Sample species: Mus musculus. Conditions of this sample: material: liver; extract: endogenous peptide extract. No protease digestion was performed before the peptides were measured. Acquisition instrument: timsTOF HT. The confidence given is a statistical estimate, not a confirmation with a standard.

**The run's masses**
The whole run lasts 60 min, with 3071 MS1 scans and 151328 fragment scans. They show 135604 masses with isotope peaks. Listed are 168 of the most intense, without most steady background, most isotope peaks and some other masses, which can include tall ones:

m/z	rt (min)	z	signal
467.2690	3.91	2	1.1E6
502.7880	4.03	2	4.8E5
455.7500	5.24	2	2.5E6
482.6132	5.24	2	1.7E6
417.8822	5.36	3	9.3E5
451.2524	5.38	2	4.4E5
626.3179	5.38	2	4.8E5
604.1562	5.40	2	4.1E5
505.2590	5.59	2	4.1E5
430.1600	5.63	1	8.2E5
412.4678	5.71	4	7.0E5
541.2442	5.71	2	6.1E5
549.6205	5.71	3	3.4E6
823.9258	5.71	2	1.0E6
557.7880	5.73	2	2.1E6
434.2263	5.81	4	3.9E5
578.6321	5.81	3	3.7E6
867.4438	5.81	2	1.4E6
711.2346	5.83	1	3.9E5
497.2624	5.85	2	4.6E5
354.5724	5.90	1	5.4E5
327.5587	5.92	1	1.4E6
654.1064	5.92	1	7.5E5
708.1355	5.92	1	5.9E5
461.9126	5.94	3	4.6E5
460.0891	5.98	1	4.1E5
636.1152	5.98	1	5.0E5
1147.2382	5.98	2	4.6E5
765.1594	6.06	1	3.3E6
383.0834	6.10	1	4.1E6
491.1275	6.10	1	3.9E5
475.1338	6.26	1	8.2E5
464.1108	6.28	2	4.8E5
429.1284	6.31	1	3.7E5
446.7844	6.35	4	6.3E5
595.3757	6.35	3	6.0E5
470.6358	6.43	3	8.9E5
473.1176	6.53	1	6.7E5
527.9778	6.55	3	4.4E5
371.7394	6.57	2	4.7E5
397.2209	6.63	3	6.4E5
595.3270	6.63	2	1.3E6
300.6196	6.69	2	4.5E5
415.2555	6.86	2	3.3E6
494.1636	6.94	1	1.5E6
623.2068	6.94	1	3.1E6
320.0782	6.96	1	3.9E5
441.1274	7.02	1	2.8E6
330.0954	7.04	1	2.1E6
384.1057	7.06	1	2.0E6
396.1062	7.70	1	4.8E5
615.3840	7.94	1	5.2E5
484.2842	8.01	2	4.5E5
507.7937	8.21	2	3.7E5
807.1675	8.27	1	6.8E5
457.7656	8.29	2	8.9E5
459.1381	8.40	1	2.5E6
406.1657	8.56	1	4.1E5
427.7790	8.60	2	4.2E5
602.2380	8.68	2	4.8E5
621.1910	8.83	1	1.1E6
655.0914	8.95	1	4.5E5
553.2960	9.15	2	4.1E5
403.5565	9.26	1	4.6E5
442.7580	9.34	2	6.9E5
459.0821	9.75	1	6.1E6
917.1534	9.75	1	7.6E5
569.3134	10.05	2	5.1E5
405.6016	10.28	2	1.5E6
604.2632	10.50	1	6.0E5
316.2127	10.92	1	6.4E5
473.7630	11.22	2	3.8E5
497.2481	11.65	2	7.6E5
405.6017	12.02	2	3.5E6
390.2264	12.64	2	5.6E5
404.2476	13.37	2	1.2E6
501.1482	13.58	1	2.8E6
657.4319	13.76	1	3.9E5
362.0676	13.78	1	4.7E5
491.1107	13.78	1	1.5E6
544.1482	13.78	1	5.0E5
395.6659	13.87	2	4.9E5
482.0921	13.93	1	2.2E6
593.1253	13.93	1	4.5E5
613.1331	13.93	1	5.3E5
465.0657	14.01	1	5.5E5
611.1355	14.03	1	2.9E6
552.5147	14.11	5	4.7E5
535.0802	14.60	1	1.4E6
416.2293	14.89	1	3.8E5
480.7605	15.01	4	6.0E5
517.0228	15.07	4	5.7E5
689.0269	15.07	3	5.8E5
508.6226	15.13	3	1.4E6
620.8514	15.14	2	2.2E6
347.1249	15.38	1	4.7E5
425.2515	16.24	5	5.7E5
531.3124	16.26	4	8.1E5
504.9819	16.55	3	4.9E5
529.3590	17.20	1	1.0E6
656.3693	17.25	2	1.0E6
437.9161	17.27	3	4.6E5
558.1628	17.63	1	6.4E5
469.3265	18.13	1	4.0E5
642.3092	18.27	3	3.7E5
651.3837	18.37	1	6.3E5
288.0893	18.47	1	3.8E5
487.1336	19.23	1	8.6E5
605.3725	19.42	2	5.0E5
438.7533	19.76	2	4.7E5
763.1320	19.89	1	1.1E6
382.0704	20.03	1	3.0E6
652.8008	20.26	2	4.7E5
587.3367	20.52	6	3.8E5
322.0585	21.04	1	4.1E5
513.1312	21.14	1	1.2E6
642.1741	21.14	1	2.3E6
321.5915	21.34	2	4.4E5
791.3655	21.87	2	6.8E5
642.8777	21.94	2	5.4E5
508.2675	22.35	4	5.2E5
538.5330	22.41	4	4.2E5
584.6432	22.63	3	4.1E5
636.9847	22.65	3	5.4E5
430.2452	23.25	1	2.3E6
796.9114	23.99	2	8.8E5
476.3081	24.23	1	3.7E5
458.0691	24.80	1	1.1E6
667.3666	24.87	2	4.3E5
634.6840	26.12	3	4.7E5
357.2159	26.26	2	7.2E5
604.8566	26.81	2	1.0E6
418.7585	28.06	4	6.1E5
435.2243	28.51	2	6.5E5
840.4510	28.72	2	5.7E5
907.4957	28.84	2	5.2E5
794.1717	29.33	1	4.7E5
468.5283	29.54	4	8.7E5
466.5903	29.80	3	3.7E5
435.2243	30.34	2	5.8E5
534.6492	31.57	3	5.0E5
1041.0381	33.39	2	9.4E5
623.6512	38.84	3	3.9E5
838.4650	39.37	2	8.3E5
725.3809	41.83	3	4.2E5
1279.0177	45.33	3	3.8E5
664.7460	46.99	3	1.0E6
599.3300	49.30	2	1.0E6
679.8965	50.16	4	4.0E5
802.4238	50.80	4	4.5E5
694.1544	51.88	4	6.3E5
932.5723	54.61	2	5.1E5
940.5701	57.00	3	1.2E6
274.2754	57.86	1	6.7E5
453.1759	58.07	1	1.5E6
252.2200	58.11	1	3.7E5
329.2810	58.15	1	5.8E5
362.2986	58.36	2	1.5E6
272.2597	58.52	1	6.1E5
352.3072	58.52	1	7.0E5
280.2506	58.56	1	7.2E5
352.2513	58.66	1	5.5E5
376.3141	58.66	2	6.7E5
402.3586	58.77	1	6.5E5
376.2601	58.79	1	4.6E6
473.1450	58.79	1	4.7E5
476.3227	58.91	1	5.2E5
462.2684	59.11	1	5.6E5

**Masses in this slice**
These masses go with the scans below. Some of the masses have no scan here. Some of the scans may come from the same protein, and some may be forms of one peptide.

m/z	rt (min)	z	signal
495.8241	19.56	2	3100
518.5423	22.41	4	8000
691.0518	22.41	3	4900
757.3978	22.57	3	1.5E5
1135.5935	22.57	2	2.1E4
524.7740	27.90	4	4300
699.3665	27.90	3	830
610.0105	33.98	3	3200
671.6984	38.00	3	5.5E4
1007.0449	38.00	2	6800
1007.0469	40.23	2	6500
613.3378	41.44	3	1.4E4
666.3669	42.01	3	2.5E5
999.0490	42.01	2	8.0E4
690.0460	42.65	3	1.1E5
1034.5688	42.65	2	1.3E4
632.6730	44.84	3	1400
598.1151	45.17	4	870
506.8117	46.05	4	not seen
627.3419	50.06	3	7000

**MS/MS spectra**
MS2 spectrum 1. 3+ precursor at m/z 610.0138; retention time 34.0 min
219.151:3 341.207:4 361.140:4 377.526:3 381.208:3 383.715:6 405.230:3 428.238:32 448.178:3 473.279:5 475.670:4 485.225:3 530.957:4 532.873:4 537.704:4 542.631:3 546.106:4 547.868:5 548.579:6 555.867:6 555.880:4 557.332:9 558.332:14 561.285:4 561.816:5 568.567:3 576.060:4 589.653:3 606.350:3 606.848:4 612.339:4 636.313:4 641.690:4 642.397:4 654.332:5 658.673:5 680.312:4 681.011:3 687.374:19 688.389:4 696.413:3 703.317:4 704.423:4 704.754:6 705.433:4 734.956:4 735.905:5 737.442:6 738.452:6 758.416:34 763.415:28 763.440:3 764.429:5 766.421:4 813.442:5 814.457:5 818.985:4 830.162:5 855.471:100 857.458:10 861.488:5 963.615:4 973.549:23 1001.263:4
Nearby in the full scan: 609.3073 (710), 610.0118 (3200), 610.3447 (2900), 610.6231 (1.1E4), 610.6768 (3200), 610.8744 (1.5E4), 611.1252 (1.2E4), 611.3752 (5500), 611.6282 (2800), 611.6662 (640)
Interpreted peaks: 428.238 = y9++; 558.332 = y6; 561.816 = y12++; 612.339 = y13++; 687.374 = y7; 688.389 = b6-H2O; 758.416 = y8; 763.415 = b7; 813.442 = b16++; 855.471 = y9; 973.549 = b9
Peptide: MKVFVTGPLPAEGRAALA
ID confidence: 90%
Also possible: none in contention
Source protein: Glyoxylate reductase/hydroxypyruvate reductase (Grhpr, Q91Z53)

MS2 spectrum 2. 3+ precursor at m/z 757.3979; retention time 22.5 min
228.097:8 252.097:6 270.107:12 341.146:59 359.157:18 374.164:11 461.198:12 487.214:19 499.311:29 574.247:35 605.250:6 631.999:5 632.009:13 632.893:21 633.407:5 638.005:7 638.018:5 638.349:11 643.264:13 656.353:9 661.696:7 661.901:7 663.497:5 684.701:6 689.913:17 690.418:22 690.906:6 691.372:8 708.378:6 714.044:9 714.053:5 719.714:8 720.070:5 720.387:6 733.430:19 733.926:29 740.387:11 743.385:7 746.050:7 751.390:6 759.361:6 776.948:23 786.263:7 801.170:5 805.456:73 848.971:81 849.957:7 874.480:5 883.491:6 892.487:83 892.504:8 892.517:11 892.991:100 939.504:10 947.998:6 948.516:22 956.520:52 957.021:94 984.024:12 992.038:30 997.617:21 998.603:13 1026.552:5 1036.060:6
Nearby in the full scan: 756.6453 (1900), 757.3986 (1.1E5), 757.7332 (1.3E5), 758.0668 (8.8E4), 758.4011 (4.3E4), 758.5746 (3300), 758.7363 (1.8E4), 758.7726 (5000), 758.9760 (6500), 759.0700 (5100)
Interpreted peaks: 270.107 = b3-H2O; 341.146 = b4-H2O; 359.157 = b4; 487.214 = b5; 499.311 = y9++; 574.247 = b6; 632.893 = y12++; 643.264 = b7-H2O; 661.696 = y21+++; 689.913 = y14++; 690.418 = y14++ M+1; 719.714 = y23+++; 733.430 = y15++; 733.926 = y15++ M+1; 751.390 = prec-H2O+++; 776.948 = y16++; 805.456 = y17++; 848.971 = y18++; 883.491 = y19-H2O++; 892.487 = y19++; 892.991 = y19++ M+1; 947.998 = y20-NH3++; 956.520 = y20++; 957.021 = y20++ M+1; 992.038 = y21++; 997.617 = y9; 1026.552 = y22-H2O++
Peptide: [+42.0106]-ASSAQSSGSSGGPAVPTVQRGIVK
ID confidence: 90%
Also possible: none in contention
Source protein: Staphylococcal nuclease domain-containing protein 1 (Snd1, Q78PY7)

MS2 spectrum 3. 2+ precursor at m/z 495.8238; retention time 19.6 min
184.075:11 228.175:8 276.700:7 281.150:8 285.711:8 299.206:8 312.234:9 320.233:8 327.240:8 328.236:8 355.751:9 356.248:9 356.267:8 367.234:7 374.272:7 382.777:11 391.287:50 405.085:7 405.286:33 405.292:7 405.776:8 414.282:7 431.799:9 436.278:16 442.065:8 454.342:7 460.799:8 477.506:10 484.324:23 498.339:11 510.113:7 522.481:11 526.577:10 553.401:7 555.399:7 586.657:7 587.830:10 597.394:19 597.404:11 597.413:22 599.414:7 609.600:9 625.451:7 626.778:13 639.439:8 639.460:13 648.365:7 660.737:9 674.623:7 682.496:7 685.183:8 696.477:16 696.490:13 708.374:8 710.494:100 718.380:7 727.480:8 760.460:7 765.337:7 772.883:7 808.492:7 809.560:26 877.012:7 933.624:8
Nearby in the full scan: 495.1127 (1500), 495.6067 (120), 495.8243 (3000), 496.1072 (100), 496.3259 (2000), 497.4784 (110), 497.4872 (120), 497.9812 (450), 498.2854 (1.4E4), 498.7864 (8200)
Interpreted peaks: 281.150 = y2; 299.206 = b6++; 355.751 = b7++; 356.267 = internal-KKV; 405.286 = b8++; 431.799 = y7++; 454.342 = internal-KVLI; 484.324 = b5; 597.413 = b6; 682.496 = a7; 710.494 = b7; 809.560 = b8
Peptide: AGKKVLIVY
ID confidence: 95%
Also possible: none in contention
Source protein: Ribosyldihydronicotinamide dehydrogenase [quinone] (Nqo2, Q9JI75)

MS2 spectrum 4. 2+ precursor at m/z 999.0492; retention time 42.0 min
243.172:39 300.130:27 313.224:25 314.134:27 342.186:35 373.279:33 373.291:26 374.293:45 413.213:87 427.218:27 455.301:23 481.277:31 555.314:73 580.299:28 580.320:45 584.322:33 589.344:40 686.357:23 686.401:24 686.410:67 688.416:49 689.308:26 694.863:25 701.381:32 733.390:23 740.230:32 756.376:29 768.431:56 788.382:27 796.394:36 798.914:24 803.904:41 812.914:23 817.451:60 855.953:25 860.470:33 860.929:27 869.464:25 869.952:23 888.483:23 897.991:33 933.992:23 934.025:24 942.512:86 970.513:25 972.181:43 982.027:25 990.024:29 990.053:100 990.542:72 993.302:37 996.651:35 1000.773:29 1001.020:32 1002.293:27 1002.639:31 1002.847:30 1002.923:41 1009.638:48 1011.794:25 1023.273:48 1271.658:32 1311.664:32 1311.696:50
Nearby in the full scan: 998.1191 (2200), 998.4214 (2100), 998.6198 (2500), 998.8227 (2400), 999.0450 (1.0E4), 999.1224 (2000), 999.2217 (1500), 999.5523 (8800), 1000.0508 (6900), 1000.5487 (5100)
Interpreted peaks: 243.172 = y2-NH3; 300.130 = b3; 314.134 = internal-PSE; 373.279 = y3; 413.213 = b4; 427.218 = internal-PSEL; 555.314 = b11++; 580.299 = b6-NH3; 589.344 = y5; 686.410 = y6; 803.904 = b16-H2O++; 812.914 = b16++; 817.451 = y7; 860.929 = b17-NH3++; 869.464 = b17++; 888.483 = y8; 897.991 = y17-NH3++; 990.053 = prec-H2O++; 990.542 = prec-NH3++; 1311.696 = b13
Peptide: ANNLLAGLRGEAMPSELKL
ID confidence: 90%
Also possible: none in contention
Source protein: Glyoxylate reductase/hydroxypyruvate reductase (Grhpr, Q91Z53)

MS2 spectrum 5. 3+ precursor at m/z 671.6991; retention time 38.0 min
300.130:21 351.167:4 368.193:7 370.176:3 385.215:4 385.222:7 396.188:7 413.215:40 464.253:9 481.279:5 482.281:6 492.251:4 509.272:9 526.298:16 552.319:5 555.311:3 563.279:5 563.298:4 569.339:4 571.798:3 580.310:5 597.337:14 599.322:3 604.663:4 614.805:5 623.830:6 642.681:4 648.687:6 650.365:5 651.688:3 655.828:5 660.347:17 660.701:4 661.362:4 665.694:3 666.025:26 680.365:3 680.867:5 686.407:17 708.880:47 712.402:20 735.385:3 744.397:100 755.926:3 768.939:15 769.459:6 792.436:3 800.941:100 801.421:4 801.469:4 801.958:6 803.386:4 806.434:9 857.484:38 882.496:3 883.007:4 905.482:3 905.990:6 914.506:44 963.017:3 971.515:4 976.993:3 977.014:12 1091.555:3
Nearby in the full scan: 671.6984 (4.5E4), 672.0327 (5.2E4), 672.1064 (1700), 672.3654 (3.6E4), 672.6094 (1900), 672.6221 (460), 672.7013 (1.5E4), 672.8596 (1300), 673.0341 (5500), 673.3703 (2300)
Relative to scan 4, this peptide measures about 15.99 Da heavier. Recurring here: scan 4's b3, b4, b11++ and y6.
Interpreted peaks: 300.130 = b3; 385.222 = a4; 396.188 = b4-NH3; 413.215 = b4; 509.272 = b5-NH3; 526.298 = b5; 555.311 = b11++; 569.339 = a6; 580.310 = b6-NH3; 597.337 = b6; 623.830 = y11++; 650.365 = prec-CH4SO+++; 655.828 = b13-NH3++; 665.694 = prec-H2O+++; 666.025 = prec-NH3+++; 680.365 = y12++; 680.867 = y12++ M+1; 686.407 = y6; 708.880 = y13++; 712.402 = y14-CH4SO++; 735.385 = y14-H2O++; 744.397 = y14++; 768.939 = y15-CH4SO++; 792.436 = y15-NH3++; 800.941 = y15++; 857.484 = y16++; 905.990 = y17-NH3++; 914.506 = y17++; 963.017 = y18-NH3++; 971.515 = y18++
Peptide: ANNLLAGLRGEAM[+15.9949]PSELKL
ID confidence: 99%
Also possible: none in contention
Source protein: Glyoxylate reductase/hydroxypyruvate reductase (Grhpr, Q91Z53)

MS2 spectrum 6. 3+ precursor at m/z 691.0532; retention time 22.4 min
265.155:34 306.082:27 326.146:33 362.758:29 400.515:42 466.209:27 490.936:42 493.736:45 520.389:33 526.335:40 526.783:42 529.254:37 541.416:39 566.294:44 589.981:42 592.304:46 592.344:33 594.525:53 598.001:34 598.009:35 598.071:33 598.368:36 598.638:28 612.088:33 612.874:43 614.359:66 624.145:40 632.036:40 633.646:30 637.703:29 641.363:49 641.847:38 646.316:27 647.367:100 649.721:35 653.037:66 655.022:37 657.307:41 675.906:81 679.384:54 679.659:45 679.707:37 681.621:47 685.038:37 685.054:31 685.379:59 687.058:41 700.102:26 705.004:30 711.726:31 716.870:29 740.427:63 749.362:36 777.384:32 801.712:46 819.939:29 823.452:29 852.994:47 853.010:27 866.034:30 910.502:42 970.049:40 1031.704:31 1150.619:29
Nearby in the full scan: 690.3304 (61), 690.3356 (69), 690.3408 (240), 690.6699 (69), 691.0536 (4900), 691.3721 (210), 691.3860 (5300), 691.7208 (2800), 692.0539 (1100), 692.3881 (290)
Interpreted peaks: 493.736 = y8++; 526.335 = b5; 529.254 = y9++; 592.304 = y5; 675.906 = b12++; 685.038 = prec-H2O+++; 685.379 = prec-NH3+++; 716.870 = y12++; 740.427 = b13++; 852.994 = b15++; 970.049 = b17++
Peptide: [+42.0106]-AGKKVLIVYAHQEPKSFN
ID confidence: 90%
Also possible: none in contention
Source protein: Ribosyldihydronicotinamide dehydrogenase [quinone] (Nqo2, Q9JI75)

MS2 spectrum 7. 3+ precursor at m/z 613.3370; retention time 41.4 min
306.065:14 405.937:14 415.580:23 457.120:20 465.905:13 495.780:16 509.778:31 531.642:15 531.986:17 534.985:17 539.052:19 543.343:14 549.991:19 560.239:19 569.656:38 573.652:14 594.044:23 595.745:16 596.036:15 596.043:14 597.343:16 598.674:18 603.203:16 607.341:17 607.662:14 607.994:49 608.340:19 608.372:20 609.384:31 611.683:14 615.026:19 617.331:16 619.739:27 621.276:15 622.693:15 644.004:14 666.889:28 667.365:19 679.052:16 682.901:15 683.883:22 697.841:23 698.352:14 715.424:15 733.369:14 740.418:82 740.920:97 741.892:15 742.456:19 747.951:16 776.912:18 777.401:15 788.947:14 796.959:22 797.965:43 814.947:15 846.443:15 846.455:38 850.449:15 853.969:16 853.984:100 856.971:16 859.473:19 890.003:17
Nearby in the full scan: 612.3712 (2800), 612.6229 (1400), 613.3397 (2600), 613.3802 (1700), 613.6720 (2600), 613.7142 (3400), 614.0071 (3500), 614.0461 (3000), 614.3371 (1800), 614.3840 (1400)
Interpreted peaks: 509.778 = b8++; 531.642 = y13+++; 569.656 = y14+++; 607.341 = prec-H2O+++; 607.662 = prec-NH3+++; 609.384 = y10++; 621.276 = b5; 666.889 = y11++; 697.841 = b11++; 733.369 = b12++; 740.418 = y12++; 740.920 = y12++ M+1; 796.959 = y13++; 846.455 = b14++; 853.984 = y14++
Peptide: MNIFDRKINFDALLK
ID confidence: 99%
Also possible: none in contention
Source protein: Bax inhibitor 1 (Tmbim6, Q9D2C7)

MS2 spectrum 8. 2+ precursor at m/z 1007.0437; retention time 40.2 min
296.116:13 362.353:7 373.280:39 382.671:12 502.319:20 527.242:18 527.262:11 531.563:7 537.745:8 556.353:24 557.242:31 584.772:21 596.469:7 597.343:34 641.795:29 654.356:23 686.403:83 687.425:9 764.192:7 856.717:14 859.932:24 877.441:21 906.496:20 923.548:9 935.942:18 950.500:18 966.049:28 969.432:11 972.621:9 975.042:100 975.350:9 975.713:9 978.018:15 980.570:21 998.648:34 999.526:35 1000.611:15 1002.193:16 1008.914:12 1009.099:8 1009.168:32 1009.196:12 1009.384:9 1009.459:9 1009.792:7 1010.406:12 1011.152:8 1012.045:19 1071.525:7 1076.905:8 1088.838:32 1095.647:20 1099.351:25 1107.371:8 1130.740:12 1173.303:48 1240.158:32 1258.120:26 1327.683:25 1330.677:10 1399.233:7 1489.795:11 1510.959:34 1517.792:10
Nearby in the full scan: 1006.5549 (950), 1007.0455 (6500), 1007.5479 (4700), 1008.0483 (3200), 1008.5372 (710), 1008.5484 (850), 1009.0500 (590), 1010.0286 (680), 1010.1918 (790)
Relative to scan 4, this peptide measures about 15.99 Da heavier. Recurring here: scan 4's y3 and y6. Shifted by that mass, divided by the ion's charge: scan 4's b13 to 1327.683, b17++ to 877.441.
Interpreted peaks: 373.280 = y3; 502.319 = y4; 597.343 = b6; 654.356 = b7; 686.403 = y6; 877.441 = b17++; 923.548 = b9; 975.042 = prec-CH4SO++; 980.570 = b10; 1327.683 = b13
Peptide: ANNLLAGLRGEAM[+15.9949]PSELKL
ID confidence: 90%
Also possible: none in contention
Source protein: Glyoxylate reductase/hydroxypyruvate reductase (Grhpr, Q91Z53)

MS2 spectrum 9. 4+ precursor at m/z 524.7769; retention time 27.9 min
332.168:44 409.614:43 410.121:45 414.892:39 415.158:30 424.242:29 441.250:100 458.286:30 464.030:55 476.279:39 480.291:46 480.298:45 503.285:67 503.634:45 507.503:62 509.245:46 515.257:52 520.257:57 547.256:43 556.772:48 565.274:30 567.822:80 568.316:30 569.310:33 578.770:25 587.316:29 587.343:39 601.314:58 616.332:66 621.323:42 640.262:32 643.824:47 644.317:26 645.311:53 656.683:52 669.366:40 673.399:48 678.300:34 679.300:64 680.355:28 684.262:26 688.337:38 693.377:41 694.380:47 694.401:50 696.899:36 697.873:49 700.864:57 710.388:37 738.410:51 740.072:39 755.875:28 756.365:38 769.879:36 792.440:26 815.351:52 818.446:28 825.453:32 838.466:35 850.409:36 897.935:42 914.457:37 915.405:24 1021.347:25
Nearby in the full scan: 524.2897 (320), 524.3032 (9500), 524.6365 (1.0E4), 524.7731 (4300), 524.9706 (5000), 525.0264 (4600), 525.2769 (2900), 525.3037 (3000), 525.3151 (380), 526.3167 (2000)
Interpreted peaks: 441.250 = b4; 515.257 = y8++; 547.256 = y4; 569.310 = b5; 643.824 = y10++; 656.683 = y16+++; 678.300 = y5; 680.355 = b6-NH3; 755.875 = y12-NH3++; 792.440 = b7-H2O; 815.351 = y6; 897.935 = y15-NH3++; 914.457 = b15++
Peptide: QRVGQQLEKTLHMYDHL
ID confidence: 99%
Also possible: none in contention
Source protein: Sorting nexin-33 (Snx33, Q4VAA7)

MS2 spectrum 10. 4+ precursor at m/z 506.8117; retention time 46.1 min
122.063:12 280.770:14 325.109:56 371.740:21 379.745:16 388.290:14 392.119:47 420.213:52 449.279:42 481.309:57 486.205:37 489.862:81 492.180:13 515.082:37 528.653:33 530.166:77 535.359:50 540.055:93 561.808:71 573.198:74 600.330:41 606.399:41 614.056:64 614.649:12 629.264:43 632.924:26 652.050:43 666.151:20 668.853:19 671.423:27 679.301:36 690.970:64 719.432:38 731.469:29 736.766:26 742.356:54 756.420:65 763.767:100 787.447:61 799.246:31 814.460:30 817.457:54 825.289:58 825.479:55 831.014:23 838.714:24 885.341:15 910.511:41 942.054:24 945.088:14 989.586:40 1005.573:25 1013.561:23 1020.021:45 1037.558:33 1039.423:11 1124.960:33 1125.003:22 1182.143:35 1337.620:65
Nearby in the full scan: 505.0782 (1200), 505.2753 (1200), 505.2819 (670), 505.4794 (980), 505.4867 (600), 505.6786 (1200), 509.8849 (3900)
Interpreted peaks: -
Peptide: no reliable match

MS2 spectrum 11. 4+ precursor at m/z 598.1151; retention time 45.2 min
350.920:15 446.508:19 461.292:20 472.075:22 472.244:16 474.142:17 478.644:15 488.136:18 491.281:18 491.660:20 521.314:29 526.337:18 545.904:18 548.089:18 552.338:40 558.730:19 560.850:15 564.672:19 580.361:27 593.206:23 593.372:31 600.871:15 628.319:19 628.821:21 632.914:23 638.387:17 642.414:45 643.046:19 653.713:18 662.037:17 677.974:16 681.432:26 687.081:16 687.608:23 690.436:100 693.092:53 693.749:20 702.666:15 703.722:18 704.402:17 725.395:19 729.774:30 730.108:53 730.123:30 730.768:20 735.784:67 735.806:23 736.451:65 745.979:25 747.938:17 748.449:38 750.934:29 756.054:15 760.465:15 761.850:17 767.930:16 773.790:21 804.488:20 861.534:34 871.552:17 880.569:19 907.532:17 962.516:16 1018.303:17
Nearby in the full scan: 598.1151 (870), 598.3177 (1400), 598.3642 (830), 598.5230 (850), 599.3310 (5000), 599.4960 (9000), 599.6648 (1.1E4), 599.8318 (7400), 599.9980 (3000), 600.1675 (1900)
Interpreted peaks: 681.432 = y13-H2O++; 690.436 = y13++; 693.092 = y19+++; 735.784 = y20+++; 747.938 = y14++; 748.449 = b21+++; 804.488 = y15++
Peptide: ALQDLKLLDPGIIAKLKIPDSK
ID confidence: 70%
Also possible: something unlisted, 30%
Source protein: U8 snoRNA-decapping enzyme (Nudt16, Q6P3D0), if the peptide is right

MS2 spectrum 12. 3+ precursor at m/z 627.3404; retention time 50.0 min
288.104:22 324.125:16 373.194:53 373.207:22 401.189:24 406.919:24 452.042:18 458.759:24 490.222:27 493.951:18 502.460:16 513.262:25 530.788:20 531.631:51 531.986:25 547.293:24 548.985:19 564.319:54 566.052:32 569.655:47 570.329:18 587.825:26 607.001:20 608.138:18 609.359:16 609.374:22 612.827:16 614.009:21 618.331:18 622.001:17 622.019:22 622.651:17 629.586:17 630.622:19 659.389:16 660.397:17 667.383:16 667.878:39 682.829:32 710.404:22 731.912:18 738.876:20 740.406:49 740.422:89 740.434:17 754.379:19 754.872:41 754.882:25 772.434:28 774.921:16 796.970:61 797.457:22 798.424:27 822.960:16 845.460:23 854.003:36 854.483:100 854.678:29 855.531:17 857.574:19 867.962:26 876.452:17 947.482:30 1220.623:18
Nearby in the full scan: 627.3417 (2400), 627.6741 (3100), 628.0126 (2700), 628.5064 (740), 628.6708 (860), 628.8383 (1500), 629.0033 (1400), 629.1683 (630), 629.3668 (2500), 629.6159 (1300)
Compared with scan 7, the neutral mass is about 42.01 Da heavier. Shared peaks include scan 7's y10++, y12++ and y13++. Shifted by that mass, divided by the ion's charge: scan 7's b8++ to 530.788, b12++ to 754.379.
Interpreted peaks: 288.104 = b2; 373.194 = a3; 401.189 = b3; 493.951 = y12+++; 530.788 = b8++; 609.374 = y10++; 731.912 = y12-NH3++; 740.422 = y12++; 754.379 = b12++; 754.882 = b12++ M+1; 796.970 = y13++; 947.482 = b7
Peptide: [+42.0106]-MNIFDRKINFDALLK
ID confidence: 90%
Also possible: none in contention
Source protein: Bax inhibitor 1 (Tmbim6, Q9D2C7)

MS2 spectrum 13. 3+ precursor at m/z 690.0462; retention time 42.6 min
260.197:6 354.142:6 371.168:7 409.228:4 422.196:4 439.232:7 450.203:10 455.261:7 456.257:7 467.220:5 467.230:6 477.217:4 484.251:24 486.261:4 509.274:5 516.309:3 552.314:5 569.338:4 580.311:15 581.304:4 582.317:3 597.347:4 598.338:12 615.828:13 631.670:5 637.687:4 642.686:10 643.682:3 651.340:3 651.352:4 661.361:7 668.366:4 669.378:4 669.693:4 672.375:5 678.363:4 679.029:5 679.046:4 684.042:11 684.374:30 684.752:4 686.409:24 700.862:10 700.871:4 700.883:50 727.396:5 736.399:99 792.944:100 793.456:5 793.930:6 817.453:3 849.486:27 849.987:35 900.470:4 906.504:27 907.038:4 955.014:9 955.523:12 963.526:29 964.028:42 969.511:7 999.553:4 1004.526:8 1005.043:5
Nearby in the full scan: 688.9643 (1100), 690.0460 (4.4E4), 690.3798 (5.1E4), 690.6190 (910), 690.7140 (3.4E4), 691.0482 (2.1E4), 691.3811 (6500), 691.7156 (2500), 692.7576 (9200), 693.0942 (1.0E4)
Relative to scan 4, the neutral mass is about 71.03 Da heavier. Shared peaks include scan 4's y6 and y7. Moved by the same mass: scan 4's b3 to 371.168 (b4 here), b4 to 484.251 (b5 here).
Interpreted peaks: 260.197 = y2; 354.142 = b4-NH3; 371.168 = b4; 409.228 = y7++; 455.261 = internal-NNLL; 456.257 = a5; 467.230 = b5-NH3; 484.251 = b5; 509.274 = y9++; 580.311 = b6-NH3; 582.317 = b12-NH3++; 615.828 = y11++; 642.686 = y18+++; 651.340 = b7-NH3; 668.366 = b7; 669.378 = y6-NH3; 672.375 = y12++; 684.042 = prec-H2O+++; 684.374 = prec-NH3+++; 686.409 = y6; 700.883 = y13++; 727.396 = y14-H2O++; 736.399 = y14++; 792.944 = y15++; 817.453 = y7; 849.486 = y16++; 849.987 = y16++ M+1; 906.504 = y17++; 955.014 = y18-NH3++; 955.523 = y18-NH3++ M+1; 963.526 = y18++; 964.028 = y18++ M+1
Peptide: AANNLLAGLRGEAMPSELKL
ID confidence: 99%
Also possible: none in contention
Source protein: Glyoxylate reductase/hydroxypyruvate reductase (Grhpr, Q91Z53)

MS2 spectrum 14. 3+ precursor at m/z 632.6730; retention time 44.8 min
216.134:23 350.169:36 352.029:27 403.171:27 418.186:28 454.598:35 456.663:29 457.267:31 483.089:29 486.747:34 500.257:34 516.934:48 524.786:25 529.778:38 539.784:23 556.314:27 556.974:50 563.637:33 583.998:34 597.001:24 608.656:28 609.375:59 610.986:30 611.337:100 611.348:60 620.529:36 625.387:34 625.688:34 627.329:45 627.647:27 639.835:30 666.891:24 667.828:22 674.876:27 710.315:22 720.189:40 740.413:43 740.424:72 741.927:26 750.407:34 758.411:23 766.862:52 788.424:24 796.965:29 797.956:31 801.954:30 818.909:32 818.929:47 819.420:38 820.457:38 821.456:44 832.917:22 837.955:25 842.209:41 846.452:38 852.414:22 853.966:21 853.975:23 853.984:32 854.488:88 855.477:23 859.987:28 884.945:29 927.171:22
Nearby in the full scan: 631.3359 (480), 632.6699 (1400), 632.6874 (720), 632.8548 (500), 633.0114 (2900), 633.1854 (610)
Against scan 12, this peptide measures about 16.00 Da heavier. Shared peaks include scan 12's y10++, y12++ and y13++.
Interpreted peaks: 418.186 = b6++; 529.778 = b8-H2O++; 609.375 = y10++; 666.891 = y11++; 740.424 = y12++; 796.965 = y13++; 818.909 = b13++; 820.457 = y7; 853.984 = y14++
Peptide: [+42.0106]-M[+15.9949]NIFDRKINFDALLK
ID confidence: 99%
Also possible: none in contention
Source protein: Bax inhibitor 1 (Tmbim6, Q9D2C7)

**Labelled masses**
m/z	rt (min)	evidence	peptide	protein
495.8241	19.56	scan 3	AGKKVLIVY	Nqo2
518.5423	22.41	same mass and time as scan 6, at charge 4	[+42.0106]-AGKKVLIVYAHQEPKSFN	Nqo2
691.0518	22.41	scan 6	[+42.0106]-AGKKVLIVYAHQEPKSFN	Nqo2
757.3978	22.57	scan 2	[+42.0106]-ASSAQSSGSSGGPAVPTVQRGIVK	Snd1
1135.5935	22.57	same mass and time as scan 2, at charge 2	[+42.0106]-ASSAQSSGSSGGPAVPTVQRGIVK	Snd1
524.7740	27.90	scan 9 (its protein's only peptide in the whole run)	QRVGQQLEKTLHMYDHL	Snx33 (rests on one peptide)
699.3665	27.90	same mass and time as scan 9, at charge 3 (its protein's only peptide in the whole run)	QRVGQQLEKTLHMYDHL	Snx33 (rests on one peptide)
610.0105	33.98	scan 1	MKVFVTGPLPAEGRAALA	Grhpr
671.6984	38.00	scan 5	ANNLLAGLRGEAM[+15.9949]PSELKL	Grhpr
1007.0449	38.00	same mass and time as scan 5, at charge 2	ANNLLAGLRGEAM[+15.9949]PSELKL	Grhpr
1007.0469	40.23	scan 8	ANNLLAGLRGEAM[+15.9949]PSELKL	Grhpr
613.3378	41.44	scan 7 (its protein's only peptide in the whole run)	MNIFDRKINFDALLK	Tmbim6 (rests on one peptide)
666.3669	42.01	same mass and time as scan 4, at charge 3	ANNLLAGLRGEAMPSELKL	Grhpr
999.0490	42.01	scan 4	ANNLLAGLRGEAMPSELKL	Grhpr
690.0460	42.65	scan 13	AANNLLAGLRGEAMPSELKL	Grhpr
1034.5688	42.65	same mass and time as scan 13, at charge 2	AANNLLAGLRGEAMPSELKL	Grhpr
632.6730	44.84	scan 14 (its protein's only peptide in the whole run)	[+42.0106]-M[+15.9949]NIFDRKINFDALLK	Tmbim6 (rests on one peptide)
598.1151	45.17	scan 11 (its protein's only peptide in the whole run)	ALQDLKLLDPGIIAKLKIPDSK (uncertain)	Nudt16, if the peptide is right (rests on one peptide)
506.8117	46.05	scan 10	not assigned	-
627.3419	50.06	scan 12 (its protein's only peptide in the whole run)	[+42.0106]-MNIFDRKINFDALLK	Tmbim6 (rests on one peptide)

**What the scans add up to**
- Scans 1, 4, 5, 8 and 13: 3 peptides of Glyoxylate reductase/hydroxypyruvate reductase (Grhpr, Q91Z53). These scans cover residues 7-24 and 309-328 of its 328 residues.
- Scans 3 and 6: 2 peptides of Ribosyldihydronicotinamide dehydrogenase [quinone] (Nqo2, Q9JI75). These scans cover residues 2-19 of its 231 residues.